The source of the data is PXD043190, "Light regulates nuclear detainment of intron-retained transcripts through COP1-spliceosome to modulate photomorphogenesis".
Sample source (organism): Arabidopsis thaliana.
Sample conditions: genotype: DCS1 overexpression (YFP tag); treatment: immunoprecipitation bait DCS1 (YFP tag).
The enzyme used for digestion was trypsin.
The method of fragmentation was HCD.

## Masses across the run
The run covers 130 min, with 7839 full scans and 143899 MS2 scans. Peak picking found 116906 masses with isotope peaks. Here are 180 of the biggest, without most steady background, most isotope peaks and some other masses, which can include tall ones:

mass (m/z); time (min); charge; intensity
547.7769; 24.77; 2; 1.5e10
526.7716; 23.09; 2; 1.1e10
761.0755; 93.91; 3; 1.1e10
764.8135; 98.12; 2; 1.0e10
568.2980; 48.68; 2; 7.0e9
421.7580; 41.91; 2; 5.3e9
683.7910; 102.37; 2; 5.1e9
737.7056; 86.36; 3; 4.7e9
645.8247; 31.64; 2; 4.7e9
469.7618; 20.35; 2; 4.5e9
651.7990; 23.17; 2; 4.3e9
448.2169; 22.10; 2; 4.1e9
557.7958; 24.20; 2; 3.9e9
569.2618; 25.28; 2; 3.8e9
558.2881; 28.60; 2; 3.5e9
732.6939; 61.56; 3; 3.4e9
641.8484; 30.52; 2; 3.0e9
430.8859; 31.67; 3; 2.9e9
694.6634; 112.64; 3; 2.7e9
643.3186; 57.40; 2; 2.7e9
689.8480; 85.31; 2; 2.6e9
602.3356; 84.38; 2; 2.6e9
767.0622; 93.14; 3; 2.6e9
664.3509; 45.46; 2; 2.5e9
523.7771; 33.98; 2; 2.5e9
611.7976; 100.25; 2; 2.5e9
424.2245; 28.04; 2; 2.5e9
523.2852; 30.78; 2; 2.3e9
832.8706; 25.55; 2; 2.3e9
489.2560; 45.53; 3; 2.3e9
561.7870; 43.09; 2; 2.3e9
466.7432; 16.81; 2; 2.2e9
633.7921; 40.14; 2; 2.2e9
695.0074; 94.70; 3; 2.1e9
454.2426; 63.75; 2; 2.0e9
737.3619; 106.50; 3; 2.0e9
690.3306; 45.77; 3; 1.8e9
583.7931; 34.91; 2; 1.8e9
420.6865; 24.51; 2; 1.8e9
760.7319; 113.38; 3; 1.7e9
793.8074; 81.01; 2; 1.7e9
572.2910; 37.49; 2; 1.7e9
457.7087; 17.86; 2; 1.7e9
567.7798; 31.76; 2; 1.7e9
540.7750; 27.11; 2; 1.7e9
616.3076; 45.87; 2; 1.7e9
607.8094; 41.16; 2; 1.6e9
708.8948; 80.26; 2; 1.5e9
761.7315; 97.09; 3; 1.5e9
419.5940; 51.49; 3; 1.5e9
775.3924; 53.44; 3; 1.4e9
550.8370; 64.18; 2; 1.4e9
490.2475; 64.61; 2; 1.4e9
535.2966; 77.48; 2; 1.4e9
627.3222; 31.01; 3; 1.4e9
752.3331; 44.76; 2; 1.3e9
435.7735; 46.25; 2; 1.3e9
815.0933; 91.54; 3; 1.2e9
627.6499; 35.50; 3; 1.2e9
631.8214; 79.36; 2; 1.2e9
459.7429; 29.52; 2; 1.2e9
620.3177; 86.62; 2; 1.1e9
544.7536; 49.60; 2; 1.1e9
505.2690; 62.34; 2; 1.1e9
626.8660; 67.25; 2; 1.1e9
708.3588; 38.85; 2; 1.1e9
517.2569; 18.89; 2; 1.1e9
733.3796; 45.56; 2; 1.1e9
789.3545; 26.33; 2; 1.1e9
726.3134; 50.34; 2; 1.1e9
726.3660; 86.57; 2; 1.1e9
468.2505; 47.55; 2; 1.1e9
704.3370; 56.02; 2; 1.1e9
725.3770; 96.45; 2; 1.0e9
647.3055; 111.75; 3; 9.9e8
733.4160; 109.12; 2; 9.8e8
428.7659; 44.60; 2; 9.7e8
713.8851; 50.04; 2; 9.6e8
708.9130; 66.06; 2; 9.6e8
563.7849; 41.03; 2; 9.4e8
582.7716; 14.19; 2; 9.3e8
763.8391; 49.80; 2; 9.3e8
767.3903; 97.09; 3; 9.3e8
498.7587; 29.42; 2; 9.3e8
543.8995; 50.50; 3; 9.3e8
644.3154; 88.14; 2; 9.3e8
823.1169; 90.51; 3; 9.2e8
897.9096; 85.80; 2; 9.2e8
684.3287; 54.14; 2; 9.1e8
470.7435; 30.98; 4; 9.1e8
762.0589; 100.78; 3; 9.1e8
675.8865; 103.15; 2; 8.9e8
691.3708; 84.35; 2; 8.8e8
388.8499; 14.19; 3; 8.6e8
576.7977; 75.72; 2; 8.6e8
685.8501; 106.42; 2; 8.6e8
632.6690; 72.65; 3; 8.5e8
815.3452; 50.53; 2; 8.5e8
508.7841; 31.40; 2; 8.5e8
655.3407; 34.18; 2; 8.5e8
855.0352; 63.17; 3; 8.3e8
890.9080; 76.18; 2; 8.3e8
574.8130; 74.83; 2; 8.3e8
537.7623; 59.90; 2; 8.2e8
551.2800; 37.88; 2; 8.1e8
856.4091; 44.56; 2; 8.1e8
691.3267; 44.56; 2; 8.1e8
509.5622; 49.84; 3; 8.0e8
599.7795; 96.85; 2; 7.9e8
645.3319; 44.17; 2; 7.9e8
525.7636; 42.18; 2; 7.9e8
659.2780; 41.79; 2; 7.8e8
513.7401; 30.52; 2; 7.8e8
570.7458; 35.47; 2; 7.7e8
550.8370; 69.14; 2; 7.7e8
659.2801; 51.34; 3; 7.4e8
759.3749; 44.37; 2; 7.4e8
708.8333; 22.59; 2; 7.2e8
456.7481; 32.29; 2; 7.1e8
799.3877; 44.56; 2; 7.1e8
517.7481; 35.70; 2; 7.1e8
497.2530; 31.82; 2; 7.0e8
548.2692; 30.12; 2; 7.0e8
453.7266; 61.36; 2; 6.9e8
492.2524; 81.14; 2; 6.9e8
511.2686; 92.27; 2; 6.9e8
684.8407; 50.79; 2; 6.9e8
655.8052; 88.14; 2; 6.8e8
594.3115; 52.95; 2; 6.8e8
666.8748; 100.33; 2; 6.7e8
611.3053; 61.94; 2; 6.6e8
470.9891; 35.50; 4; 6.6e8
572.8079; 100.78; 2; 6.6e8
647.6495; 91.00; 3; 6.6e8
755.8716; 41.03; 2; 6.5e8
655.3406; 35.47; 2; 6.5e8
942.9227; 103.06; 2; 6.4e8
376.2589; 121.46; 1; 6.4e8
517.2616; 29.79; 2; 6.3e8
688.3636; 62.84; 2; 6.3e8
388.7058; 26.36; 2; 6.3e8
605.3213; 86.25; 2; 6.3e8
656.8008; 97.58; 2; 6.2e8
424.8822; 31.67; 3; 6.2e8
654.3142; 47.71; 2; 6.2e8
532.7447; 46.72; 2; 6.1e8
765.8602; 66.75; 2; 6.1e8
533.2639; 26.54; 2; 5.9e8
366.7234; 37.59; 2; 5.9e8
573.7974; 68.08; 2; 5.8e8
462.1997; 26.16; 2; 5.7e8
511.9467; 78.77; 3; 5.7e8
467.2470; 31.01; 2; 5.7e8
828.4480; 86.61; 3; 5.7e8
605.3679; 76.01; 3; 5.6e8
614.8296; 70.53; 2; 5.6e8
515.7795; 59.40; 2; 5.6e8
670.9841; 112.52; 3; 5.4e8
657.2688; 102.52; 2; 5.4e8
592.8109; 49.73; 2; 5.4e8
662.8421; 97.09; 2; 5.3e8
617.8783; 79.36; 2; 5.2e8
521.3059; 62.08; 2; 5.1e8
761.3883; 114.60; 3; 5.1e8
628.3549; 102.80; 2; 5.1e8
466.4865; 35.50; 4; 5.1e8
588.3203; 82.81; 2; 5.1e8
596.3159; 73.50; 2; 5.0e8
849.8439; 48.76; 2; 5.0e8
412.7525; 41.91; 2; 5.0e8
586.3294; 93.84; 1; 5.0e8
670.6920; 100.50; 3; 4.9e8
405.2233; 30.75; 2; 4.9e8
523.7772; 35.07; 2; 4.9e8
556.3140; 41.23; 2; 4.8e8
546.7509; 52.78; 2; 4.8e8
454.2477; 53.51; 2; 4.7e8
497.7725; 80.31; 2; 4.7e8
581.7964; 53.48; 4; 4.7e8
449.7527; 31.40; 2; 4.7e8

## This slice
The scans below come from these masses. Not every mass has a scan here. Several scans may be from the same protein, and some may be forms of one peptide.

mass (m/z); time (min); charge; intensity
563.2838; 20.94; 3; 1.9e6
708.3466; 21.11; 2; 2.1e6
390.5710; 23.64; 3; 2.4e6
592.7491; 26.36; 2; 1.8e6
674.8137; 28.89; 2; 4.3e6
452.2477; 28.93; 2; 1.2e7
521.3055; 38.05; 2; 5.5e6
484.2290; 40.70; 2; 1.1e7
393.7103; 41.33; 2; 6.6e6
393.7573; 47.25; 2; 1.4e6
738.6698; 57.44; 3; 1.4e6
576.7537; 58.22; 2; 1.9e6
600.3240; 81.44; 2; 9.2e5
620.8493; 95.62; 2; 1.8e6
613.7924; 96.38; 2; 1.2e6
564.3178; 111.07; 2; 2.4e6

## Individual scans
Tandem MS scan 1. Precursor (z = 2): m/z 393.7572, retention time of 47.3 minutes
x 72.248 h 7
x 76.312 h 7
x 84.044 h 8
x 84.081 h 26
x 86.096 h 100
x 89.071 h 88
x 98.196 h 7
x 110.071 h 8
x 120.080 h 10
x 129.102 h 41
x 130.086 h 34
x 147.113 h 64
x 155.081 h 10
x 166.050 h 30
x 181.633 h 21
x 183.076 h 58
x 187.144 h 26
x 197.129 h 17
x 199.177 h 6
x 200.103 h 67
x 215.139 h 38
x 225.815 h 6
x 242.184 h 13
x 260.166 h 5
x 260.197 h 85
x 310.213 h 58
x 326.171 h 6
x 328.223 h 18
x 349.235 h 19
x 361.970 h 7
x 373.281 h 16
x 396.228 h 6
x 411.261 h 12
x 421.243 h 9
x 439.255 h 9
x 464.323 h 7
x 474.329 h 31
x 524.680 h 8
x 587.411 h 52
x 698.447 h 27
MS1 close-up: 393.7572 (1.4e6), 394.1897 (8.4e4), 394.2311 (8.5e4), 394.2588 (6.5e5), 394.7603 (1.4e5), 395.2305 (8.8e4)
Best match: AQLTILK, good, 90%
From: ABC transporter G family member 36 (ABCG36, Q9XIE2) (or a close relative)
Labelled peaks: [(84.044, "immonium Q-NH3"), (84.081, "immonium K-NH3"), (86.096, "immonium L/I"), (129.102, "y1-H2O"), (130.086, "y1-NH3"), (147.113, "y1"), (183.076, "b2-NH3"), (187.144, "int LT-CO"), (197.129, "int LT-H2O"), (200.103, "b2"), (215.139, "int LT"), (242.184, "y2-H2O"), (260.197, "y2"), (310.213, "int LTI-H2O"), (328.223, "int LTI"), (349.235, "y6-H2O++"), (373.281, "y3"), (396.228, "b4-H2O"), (474.329, "y4"), (587.411, "y5"), (698.447, "y6-NH3")]

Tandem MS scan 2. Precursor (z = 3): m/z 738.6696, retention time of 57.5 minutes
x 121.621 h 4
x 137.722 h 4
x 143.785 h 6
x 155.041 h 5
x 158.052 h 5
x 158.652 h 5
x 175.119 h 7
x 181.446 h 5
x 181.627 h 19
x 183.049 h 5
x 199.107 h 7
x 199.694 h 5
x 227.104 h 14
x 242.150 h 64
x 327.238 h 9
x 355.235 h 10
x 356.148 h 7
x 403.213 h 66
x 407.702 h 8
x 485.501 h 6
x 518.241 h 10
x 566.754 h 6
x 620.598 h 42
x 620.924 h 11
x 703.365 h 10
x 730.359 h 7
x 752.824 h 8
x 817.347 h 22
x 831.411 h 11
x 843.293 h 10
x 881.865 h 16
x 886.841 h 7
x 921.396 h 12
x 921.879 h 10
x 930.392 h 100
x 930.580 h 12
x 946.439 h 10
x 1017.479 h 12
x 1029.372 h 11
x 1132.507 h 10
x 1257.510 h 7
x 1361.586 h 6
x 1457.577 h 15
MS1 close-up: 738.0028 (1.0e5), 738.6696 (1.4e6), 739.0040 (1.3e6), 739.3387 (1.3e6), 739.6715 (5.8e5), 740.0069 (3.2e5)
Best match: AGLLPEEENEDADQGKDPMR, firm, 99%
From: ABC transporter G family member 36 (ABCG36, Q9XIE2)
Labelled peaks: [(175.119, "y1"), (199.107, "int PE-CO"), (227.104, "int PE"), (242.150, "b3"), (327.238, "a4"), (355.235, "b4"), (356.148, "int PEE"), (403.213, "y3"), (407.702, "y7-NH3++"), (518.241, "y4"), (566.754, "y10++"), (703.365, "y6"), (752.824, "y13++"), (817.347, "y14++"), (831.411, "y7"), (881.865, "y15++"), (921.396, "y16-H2O++"), (921.879, "y16-NH3++"), (930.392, "y16++"), (946.439, "y8"), (1017.479, "y9"), (1132.507, "y10")]

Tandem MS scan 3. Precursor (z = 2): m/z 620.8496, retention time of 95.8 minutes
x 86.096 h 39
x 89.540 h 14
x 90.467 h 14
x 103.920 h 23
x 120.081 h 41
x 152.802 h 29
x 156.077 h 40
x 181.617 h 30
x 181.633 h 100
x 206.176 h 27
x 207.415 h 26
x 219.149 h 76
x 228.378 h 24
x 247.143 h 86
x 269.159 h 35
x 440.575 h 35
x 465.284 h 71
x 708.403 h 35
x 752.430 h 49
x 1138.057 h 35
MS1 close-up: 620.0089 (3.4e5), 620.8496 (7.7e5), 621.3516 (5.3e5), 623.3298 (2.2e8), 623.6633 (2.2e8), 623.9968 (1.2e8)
Best match: VFLESSLPVIH, firm, 99%
From: UMP-CMP kinase 3 (UMK3, O04905)
Labelled peaks: [(86.096, "immonium L/I"), (120.081, "immonium F"), (156.077, "y1"), (219.149, "a2"), (247.143, "b2"), (269.159, "y2"), (465.284, "y4"), (752.430, "y7")]

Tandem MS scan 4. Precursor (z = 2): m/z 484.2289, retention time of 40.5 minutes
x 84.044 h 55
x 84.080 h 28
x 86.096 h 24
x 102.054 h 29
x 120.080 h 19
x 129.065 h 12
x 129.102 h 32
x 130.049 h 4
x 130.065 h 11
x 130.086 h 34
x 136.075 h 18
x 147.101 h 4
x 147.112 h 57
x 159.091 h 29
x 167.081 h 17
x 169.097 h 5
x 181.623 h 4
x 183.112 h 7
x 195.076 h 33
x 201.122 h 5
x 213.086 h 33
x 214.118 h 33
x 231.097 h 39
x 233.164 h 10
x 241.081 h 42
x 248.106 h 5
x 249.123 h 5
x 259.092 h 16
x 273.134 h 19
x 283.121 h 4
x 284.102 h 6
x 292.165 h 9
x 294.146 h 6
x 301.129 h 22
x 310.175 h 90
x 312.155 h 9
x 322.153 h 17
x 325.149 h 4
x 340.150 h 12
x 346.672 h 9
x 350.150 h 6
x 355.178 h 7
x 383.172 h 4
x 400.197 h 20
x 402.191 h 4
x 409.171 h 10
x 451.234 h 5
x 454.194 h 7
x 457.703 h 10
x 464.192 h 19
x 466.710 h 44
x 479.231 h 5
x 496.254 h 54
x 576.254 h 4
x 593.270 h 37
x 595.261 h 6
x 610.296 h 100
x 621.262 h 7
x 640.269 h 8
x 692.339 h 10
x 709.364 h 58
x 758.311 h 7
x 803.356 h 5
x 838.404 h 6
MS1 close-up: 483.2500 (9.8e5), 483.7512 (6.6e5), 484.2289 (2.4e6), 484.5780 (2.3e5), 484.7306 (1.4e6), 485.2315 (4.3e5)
Best match: EEVNWYK, firm, 99%
From: Large ribosomal subunit protein eL33z (RPL35AB, Q9FZH0) (or a close relative)
Labelled peaks: [(84.044, "immonium E-H2O"), (84.080, "immonium K-NH3"), (102.054, "a1"), (129.102, "y1-H2O"), (130.086, "y1-NH3"), (136.075, "immonium Y"), (147.112, "y1"), (159.091, "immonium W"), (214.118, "int VN"), (231.097, "a2"), (241.081, "b2-H2O"), (259.092, "b2"), (273.134, "int NW-CO"), (292.165, "y2-H2O"), (301.129, "int NW"), (310.175, "y2"), (322.153, "int WY-CO"), (340.150, "b3-H2O"), (346.672, "y5-NH3++"), (350.150, "int WY"), (400.197, "int VNW"), (454.194, "b4-H2O"), (464.192, "int NWY"), (479.231, "y3-NH3"), (496.254, "y3"), (593.270, "y4-NH3"), (610.296, "y4"), (640.269, "b5-H2O"), (692.339, "y5-NH3"), (709.364, "y5"), (838.404, "y6")]

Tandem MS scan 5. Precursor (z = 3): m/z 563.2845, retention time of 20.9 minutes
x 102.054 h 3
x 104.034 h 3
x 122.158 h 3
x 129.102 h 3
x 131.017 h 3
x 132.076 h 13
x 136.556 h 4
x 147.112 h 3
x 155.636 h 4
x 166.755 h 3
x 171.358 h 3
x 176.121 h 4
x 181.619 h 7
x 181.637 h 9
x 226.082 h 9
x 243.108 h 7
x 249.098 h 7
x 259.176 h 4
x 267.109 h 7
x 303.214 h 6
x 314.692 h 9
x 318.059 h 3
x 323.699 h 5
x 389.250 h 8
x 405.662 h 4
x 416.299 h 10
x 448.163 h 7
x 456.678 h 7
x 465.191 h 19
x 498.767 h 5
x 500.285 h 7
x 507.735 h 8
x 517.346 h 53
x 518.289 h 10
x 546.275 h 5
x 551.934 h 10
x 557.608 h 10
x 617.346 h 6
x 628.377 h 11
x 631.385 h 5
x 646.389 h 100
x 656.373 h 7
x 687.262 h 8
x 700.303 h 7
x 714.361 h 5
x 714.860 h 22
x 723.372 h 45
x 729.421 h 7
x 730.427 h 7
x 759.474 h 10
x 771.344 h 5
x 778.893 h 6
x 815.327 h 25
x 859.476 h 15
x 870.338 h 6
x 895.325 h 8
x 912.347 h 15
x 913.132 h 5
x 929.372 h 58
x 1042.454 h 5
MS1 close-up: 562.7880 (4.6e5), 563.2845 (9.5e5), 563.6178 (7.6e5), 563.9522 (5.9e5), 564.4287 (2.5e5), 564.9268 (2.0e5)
Best match: NQGREDDNIETIRK, firm, 99%
From: UMP-CMP kinase 3 (UMK3, O04905)
Labelled peaks: [(102.054, "immonium E"), (129.102, "y1-H2O"), (147.112, "y1"), (226.082, "b2-NH3"), (243.108, "b2"), (259.176, "y4++"), (303.214, "y2"), (314.692, "y5-H2O++"), (323.699, "y5++"), (416.299, "y3"), (456.678, "b8-NH3++"), (465.191, "b8++"), (500.285, "int ETIR"), (517.346, "y4"), (557.608, "parent-NH3+++"), (628.377, "y5-H2O"), (646.389, "y5"), (700.303, "b6"), (714.361, "y12-H2O++"), (714.860, "y12-NH3++"), (723.372, "y12++"), (759.474, "y6"), (778.893, "y13-NH3++"), (815.327, "b7"), (912.347, "b8-NH3"), (929.372, "b8"), (1042.454, "b9")]

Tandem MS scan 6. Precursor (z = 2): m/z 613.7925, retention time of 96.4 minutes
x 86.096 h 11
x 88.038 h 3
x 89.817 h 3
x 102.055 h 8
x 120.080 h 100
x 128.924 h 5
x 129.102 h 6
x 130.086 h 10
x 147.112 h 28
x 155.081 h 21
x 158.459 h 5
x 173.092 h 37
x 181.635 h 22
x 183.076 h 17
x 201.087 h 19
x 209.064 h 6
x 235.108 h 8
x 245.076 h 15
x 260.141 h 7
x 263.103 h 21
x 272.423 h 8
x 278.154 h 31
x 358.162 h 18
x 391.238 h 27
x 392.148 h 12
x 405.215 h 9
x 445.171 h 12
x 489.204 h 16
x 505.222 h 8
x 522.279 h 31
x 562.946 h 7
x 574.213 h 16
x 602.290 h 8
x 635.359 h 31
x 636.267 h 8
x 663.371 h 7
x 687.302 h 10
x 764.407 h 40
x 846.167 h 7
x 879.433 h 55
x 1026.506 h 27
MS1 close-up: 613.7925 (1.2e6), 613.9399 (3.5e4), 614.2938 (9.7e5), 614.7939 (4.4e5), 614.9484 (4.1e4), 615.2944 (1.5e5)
Best match: EAFDELMLMK, firm, 99%
From: ABC transporter G family member 36 (ABCG36, Q9XIE2)
Labelled peaks: [(86.096, "immonium L/I"), (88.038, "immonium D"), (102.055, "a1"), (120.080, "immonium F"), (129.102, "y1-H2O"), (130.086, "y1-NH3"), (147.112, "y1"), (173.092, "a2"), (183.076, "b2-H2O"), (201.087, "b2"), (235.108, "int FD-CO"), (245.076, "int DE"), (260.141, "y2-H2O"), (263.103, "int FD"), (278.154, "y2"), (358.162, "int DEL"), (391.238, "y3"), (392.148, "int FDE"), (445.171, "b4-H2O"), (489.204, "int DELM"), (522.279, "y4"), (574.213, "b5-H2O"), (635.359, "y5"), (687.302, "b6-H2O"), (764.407, "y6"), (879.433, "y7"), (1026.506, "y8")]

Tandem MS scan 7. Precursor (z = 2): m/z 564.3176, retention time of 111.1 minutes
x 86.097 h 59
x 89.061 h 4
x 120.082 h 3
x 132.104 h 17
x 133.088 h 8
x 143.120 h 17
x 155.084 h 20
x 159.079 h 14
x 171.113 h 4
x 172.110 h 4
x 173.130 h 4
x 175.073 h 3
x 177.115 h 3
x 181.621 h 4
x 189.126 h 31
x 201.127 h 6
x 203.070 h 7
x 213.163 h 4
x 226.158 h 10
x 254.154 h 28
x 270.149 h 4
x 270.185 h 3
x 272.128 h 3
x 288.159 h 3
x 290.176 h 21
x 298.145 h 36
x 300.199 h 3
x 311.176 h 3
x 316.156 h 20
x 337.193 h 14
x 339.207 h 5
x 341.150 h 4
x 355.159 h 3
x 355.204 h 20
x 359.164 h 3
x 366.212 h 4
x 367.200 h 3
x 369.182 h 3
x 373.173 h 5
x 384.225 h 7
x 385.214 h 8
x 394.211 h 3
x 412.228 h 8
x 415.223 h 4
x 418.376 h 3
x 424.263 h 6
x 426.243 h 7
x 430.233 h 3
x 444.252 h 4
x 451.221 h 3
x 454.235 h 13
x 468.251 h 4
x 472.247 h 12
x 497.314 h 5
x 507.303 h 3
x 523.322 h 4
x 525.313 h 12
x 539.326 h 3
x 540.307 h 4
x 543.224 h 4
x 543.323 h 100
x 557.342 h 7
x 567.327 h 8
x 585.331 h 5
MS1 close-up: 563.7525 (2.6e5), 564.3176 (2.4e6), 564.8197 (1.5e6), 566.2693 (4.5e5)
Best match: DSIVGLPGVTGL, firm, 99%
From: ABC transporter G family member 36 (ABCG36, Q9XIE2)
Labelled peaks: [(86.097, "immonium L/I"), (132.104, "y1"), (155.084, "int PG"), (159.079, "int TG"), (173.130, "int SI-CO"), (175.073, "a2"), (189.126, "y2"), (201.127, "int SI"), (203.070, "b2"), (213.163, "int IV"), (254.154, "int PGV"), (270.185, "int IVG"), (288.159, "a3"), (290.176, "y3"), (298.145, "b3-H2O"), (300.199, "int SIV"), (316.156, "b3"), (355.204, "int PGVT"), (412.228, "int PGVTG"), (415.223, "b4"), (444.252, "a5"), (454.235, "b5-H2O"), (472.247, "b5"), (525.313, "y6-H2O"), (543.323, "y6"), (557.342, "a6"), (567.327, "b6-H2O"), (585.331, "b6")]

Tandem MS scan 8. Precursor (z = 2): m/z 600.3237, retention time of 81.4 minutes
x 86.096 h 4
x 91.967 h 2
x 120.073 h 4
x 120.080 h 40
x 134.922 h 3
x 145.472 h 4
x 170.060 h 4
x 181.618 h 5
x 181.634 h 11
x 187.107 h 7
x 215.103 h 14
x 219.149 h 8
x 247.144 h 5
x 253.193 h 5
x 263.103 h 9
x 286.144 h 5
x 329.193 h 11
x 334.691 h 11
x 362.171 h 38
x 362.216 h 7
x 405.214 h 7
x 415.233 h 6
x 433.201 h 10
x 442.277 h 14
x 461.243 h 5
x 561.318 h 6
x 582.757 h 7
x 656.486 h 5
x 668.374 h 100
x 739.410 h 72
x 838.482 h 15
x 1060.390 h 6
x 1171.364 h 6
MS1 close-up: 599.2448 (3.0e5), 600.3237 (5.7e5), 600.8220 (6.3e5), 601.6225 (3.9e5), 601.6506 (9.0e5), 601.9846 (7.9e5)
Best match: VDFVAPELPGR, firm, 99%
From: Protein NBR1 homolog (NBR1, Q9SB64)
Labelled peaks: [(86.096, "immonium L/I"), (120.080, "immonium F"), (187.107, "a2"), (215.103, "b2"), (219.149, "int FV-CO"), (247.144, "int FV"), (263.103, "int DF"), (329.193, "y3"), (334.691, "y6++"), (362.171, "b3"), (415.233, "int FVAP"), (442.277, "y4"), (461.243, "b4"), (668.374, "y6"), (739.410, "y7"), (838.482, "y8")]

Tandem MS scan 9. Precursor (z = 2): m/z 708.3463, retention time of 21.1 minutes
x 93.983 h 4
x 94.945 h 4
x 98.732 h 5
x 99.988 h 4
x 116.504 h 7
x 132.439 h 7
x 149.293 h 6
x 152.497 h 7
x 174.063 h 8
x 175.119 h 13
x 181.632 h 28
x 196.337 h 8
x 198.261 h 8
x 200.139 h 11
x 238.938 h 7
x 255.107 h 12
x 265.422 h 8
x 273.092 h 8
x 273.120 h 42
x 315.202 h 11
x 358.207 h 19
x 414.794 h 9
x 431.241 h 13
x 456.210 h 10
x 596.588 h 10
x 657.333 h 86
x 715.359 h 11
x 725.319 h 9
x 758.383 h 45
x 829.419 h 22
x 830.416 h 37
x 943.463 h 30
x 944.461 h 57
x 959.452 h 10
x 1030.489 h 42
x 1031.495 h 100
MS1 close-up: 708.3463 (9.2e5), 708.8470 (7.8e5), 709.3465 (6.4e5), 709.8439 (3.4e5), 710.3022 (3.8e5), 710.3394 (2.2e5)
Best match: ASNLSNATPEQQR, firm, 99%
From: Polyadenylate-binding protein 2 (PAB2, P42731)
Labelled peaks: [(175.119, "y1"), (255.107, "b3-H2O"), (273.120, "b3"), (431.241, "y3"), (456.210, "b5-NH3"), (657.333, "y5"), (758.383, "y6"), (829.419, "y7"), (943.463, "y8"), (1030.489, "y9")]

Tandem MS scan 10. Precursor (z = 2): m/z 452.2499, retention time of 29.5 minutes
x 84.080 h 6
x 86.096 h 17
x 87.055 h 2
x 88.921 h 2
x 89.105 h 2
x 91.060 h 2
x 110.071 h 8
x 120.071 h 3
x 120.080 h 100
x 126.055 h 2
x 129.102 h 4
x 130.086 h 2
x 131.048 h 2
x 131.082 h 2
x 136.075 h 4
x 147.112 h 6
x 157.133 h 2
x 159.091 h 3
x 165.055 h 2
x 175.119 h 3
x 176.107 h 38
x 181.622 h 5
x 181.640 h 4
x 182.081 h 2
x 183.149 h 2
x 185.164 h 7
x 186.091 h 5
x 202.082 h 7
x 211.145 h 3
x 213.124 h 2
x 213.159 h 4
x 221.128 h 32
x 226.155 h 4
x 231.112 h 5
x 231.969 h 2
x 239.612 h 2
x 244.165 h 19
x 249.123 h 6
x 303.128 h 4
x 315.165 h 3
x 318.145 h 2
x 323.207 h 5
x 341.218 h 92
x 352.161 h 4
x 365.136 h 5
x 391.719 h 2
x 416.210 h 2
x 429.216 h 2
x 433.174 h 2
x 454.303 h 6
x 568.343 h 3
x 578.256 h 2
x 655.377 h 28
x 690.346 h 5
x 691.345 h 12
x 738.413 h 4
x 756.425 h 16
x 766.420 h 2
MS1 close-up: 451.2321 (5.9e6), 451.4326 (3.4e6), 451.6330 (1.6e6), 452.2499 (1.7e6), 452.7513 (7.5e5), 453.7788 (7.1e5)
Best match: FTSNLPPK, firm, 99%
From: Large ribosomal subunit protein eL33z (RPL35AB, Q9FZH0) (or a close relative)
Labelled peaks: [(84.080, "immonium K-NH3"), (86.096, "immonium L/I"), (87.055, "immonium N"), (120.080, "immonium F"), (129.102, "y1-H2O"), (130.086, "y1-NH3"), (147.112, "y1"), (183.149, "int LP-CO"), (202.082, "int SN"), (211.145, "int LP"), (221.128, "a2"), (226.155, "y2-H2O"), (231.112, "b2-H2O"), (244.165, "y2"), (249.123, "b2"), (303.128, "int TSN"), (315.165, "int SNL"), (318.145, "b3-H2O"), (323.207, "y3-H2O"), (341.218, "y3"), (433.174, "b4-NH3"), (454.303, "y4"), (568.343, "y5"), (655.377, "y6"), (738.413, "y7-H2O"), (756.425, "y7")]

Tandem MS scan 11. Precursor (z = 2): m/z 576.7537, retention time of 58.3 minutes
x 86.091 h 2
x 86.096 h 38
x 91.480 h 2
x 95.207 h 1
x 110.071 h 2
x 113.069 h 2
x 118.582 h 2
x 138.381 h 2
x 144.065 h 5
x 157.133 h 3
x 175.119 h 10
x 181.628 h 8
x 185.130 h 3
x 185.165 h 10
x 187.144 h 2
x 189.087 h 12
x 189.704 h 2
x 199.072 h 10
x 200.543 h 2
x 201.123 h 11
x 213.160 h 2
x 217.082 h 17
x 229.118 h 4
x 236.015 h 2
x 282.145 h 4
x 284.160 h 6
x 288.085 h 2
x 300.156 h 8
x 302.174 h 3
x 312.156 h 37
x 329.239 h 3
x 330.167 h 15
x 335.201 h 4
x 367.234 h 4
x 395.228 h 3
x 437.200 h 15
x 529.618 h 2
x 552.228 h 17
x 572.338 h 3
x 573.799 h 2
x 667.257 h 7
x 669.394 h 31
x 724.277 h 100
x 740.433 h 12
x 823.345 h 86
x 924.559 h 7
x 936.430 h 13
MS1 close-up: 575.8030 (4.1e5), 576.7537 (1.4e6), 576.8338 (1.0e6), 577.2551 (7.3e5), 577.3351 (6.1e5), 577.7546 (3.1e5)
Best match: DTIVGDDMMR, firm, 99%
From: ABC transporter G family member 36 (ABCG36, Q9XIE2) (or a close relative)
Labelled peaks: [(86.096, "immonium L/I"), (175.119, "y1"), (185.165, "int IV-CO"), (189.087, "a2"), (199.072, "b2-H2O"), (213.160, "int IV"), (217.082, "b2"), (288.085, "int GDD"), (302.174, "a3"), (312.156, "b3-H2O"), (330.167, "b3"), (437.200, "y3"), (552.228, "y4"), (667.257, "y5"), (724.277, "y6"), (823.345, "y7"), (936.430, "y8")]
Another precursor seems to contribute: EVALAPPGSIAK/2 at m/z 576.83, with b2 229.118, b3 300.156, y6 572.338, y7 669.394, y8 740.433, y10 924.559

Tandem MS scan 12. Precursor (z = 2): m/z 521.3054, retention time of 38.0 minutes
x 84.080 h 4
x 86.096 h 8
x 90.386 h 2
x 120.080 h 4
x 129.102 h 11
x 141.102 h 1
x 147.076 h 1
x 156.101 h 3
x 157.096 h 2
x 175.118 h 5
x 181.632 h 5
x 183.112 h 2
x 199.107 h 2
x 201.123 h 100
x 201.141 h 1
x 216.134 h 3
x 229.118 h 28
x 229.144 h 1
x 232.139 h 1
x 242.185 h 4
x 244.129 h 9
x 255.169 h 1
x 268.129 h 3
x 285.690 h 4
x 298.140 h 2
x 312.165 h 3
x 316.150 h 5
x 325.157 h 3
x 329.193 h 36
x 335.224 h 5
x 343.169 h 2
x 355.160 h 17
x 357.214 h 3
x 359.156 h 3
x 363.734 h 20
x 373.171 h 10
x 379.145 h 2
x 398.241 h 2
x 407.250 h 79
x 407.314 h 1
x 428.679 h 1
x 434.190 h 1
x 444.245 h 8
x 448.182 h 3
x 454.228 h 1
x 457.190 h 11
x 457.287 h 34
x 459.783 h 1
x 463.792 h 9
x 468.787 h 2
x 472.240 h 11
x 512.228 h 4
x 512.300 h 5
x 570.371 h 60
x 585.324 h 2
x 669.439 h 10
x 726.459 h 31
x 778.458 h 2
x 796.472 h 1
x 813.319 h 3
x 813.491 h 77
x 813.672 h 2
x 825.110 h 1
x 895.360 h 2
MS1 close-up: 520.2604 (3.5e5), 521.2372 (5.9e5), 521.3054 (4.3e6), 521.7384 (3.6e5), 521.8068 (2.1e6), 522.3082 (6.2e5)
Best match: DISGVIKPGR, firm, 99%
From: ABC transporter G family member 36 (ABCG36, Q9XIE2)
Labelled peaks: [(84.080, "immonium K-NH3"), (86.096, "immonium L/I"), (129.102, "int GV-CO"), (157.096, "int GV"), (175.118, "y1"), (201.123, "a2"), (229.118, "b2"), (232.139, "y2"), (242.185, "int IK"), (244.129, "int SGV"), (285.690, "y5++"), (298.140, "b3-H2O"), (312.165, "y3-NH3"), (316.150, "b3"), (329.193, "y3"), (335.224, "y6++"), (355.160, "b4-H2O"), (357.214, "b7++"), (363.734, "y7++"), (373.171, "b4"), (398.241, "y8-H2O++"), (407.250, "y8++"), (444.245, "a5"), (454.228, "b5-H2O"), (457.287, "y4"), (463.792, "y9++"), (472.240, "b5"), (512.300, "parent-H2O++"), (570.371, "y5"), (585.324, "b6"), (669.439, "y6"), (726.459, "y7"), (796.472, "y8-NH3"), (813.491, "y8")]

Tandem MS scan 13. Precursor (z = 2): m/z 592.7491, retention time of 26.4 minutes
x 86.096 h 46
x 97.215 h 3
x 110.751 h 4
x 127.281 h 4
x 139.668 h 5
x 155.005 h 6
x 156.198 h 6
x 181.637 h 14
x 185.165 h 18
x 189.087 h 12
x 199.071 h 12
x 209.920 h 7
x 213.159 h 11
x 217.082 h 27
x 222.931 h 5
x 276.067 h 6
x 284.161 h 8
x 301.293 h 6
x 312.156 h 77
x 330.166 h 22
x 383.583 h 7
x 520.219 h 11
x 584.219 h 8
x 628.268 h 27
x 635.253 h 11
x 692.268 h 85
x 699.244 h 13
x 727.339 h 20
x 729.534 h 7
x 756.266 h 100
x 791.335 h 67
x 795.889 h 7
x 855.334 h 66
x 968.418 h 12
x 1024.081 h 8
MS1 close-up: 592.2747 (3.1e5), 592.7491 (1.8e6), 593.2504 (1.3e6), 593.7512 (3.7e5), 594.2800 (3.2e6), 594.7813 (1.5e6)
Compared with scan 11, this peptide measures about 31.99 Da heavier. Recurring here: that scan's b2 and b3. Shifted by that mass: that scan's y4 to 584.219, y5 to 699.244, y6 to 756.266, y7 to 855.334, y8 to 968.418.
Best match: DTIVGDDM[Oxidation]M[Oxidation]R, firm, 99%
From: ABC transporter G family member 36 (ABCG36, Q9XIE2) (or a close relative)
Labelled peaks: [(86.096, "immonium L/I"), (185.165, "int IV-CO"), (189.087, "a2"), (199.071, "b2-H2O"), (213.159, "int IV"), (217.082, "b2"), (312.156, "b3-H2O"), (330.166, "b3"), (520.219, "y4-CH4SO"), (584.219, "y4"), (692.268, "y6-CH4SO"), (699.244, "y5"), (756.266, "y6"), (791.335, "y7-CH4SO"), (855.334, "y7"), (968.418, "y8")]

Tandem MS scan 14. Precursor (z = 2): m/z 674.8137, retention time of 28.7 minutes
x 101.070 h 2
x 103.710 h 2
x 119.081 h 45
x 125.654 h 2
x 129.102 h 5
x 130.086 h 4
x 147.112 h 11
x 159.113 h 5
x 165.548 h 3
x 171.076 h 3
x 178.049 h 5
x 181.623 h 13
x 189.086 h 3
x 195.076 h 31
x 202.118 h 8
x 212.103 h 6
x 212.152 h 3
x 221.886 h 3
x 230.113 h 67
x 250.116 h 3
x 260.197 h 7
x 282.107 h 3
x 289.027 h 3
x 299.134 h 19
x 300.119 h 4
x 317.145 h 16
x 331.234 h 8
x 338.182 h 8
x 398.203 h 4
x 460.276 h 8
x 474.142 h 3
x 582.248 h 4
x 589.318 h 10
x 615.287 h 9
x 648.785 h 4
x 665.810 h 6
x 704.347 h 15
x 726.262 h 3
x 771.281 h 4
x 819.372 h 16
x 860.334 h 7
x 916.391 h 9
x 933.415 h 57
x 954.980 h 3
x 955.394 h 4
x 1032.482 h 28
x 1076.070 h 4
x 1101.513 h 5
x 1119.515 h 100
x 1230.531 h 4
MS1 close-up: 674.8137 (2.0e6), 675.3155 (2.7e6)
Best match: TQSVNDDEEALK, firm, 99%
From: ABC transporter G family member 36 (ABCG36, Q9XIE2)
Labelled peaks: [(101.070, "immonium Q"), (129.102, "y1-H2O"), (130.086, "y1-NH3"), (147.112, "y1"), (202.118, "a2"), (212.103, "b2-H2O"), (230.113, "b2"), (260.197, "y2"), (299.134, "b3-H2O"), (300.119, "b3-NH3"), (317.145, "b3"), (331.234, "y3"), (398.203, "b4-H2O"), (460.276, "y4"), (589.318, "y5"), (615.287, "y11-H2O++"), (665.810, "parent-H2O++"), (704.347, "y6"), (819.372, "y7"), (916.391, "y8-NH3"), (933.415, "y8"), (1032.482, "y9"), (1101.513, "y10-H2O"), (1119.515, "y10")]

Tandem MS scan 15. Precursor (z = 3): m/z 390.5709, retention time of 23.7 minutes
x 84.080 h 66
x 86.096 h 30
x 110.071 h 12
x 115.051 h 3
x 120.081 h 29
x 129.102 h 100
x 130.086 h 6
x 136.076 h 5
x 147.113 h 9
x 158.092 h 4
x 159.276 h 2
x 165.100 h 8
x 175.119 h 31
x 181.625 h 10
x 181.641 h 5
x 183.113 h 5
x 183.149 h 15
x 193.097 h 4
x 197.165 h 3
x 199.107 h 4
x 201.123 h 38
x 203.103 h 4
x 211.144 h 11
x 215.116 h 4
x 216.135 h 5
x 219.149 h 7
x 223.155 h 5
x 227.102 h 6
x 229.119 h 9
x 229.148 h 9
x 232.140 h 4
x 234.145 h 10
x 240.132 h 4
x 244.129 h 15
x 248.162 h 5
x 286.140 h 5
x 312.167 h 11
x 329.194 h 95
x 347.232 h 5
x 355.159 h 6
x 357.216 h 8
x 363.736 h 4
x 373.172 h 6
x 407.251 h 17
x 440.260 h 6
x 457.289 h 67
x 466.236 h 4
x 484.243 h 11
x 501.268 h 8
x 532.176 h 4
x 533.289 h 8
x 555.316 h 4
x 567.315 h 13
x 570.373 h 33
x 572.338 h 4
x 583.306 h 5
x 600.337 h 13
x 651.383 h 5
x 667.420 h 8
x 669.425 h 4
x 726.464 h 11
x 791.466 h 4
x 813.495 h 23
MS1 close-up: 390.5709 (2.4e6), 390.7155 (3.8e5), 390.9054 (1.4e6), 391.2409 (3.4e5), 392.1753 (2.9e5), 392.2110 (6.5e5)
Relative to scan 12, the neutral mass is about 128.09 Da heavier. The peaks in common include scan 12's y2, y3, y4, y5, y7, y7++, y8 and y8++. Moved by the same mass: scan 12's b2 to 357.216 (b3 here), b4 to 501.268 (b5 here), b5 to 600.337 (b6 here).
Best match: KDISGVIKPGR, firm, 99%
From: ABC transporter G family member 36 (ABCG36, Q9XIE2)
Labelled peaks: [(84.080, "immonium K-NH3"), (86.096, "immonium L/I"), (158.092, "y1-NH3"), (165.100, "y3++"), (175.119, "y1"), (183.113, "int IS-H2O"), (201.123, "int IS"), (215.116, "y2-NH3"), (216.135, "a2"), (227.102, "b2-NH3"), (229.119, "int DI"), (229.148, "y4++"), (232.140, "y2"), (244.129, "b2"), (312.167, "y3-NH3"), (329.194, "y3"), (357.216, "b3"), (363.736, "y7++"), (373.172, "int DISG"), (407.251, "y8++"), (440.260, "y4-NH3"), (457.289, "y4"), (484.243, "b5-NH3"), (501.268, "b5"), (570.373, "y5"), (572.338, "a6"), (583.306, "b6-NH3"), (600.337, "b6"), (726.464, "y7"), (813.495, "y8")]

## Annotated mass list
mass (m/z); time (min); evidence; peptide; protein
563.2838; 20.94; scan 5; NQGREDDNIETIRK; UMK3
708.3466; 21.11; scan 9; ASNLSNATPEQQR; PAB2
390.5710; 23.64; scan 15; KDISGVIKPGR; ABCG36
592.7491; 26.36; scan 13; DTIVGDDM[Oxidation]M[Oxidation]R; ABCG36 (or a close relative)
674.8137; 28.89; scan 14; TQSVNDDEEALK; ABCG36
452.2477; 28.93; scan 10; FTSNLPPK; RPL35AB (or a close relative)
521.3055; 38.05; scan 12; DISGVIKPGR; ABCG36
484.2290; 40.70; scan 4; EEVNWYK; RPL35AB (or a close relative)
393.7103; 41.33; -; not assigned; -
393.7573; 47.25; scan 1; AQLTILK; ABCG36 (or a close relative)
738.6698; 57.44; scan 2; AGLLPEEENEDADQGKDPMR; ABCG36
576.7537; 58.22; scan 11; DTIVGDDMMR; ABCG36 (or a close relative)
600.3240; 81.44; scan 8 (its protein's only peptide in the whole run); VDFVAPELPGR; NBR1 (rests on one peptide)
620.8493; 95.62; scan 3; VFLESSLPVIH; UMK3
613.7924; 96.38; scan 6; EAFDELMLMK; ABCG36
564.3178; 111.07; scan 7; DSIVGLPGVTGL; ABCG36

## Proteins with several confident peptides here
- Scans 1, 2, 6, 7, 11, 12, 13, 14 and 15: 8 peptides of ABC transporter G family member 36 (ABCG36, Q9XIE2). These scans cover residues 43-54, 182-198, 332-341, 802-821, 1008-1019 and 1084-1093 of its 1469 residues. 2 of the peptides could also come from a close relative.
- Scans 3 and 5: 2 peptides of UMP-CMP kinase 3 (UMK3, O04905). These scans cover residues 138-151 and 155-165 of its 202 residues.
- Scans 4 and 10: 2 peptides of Large ribosomal subunit protein eL33z (RPL35AB, Q9FZH0). These scans cover residues 43-49 and 89-96 of its 111 residues. Each could also come from a close relative.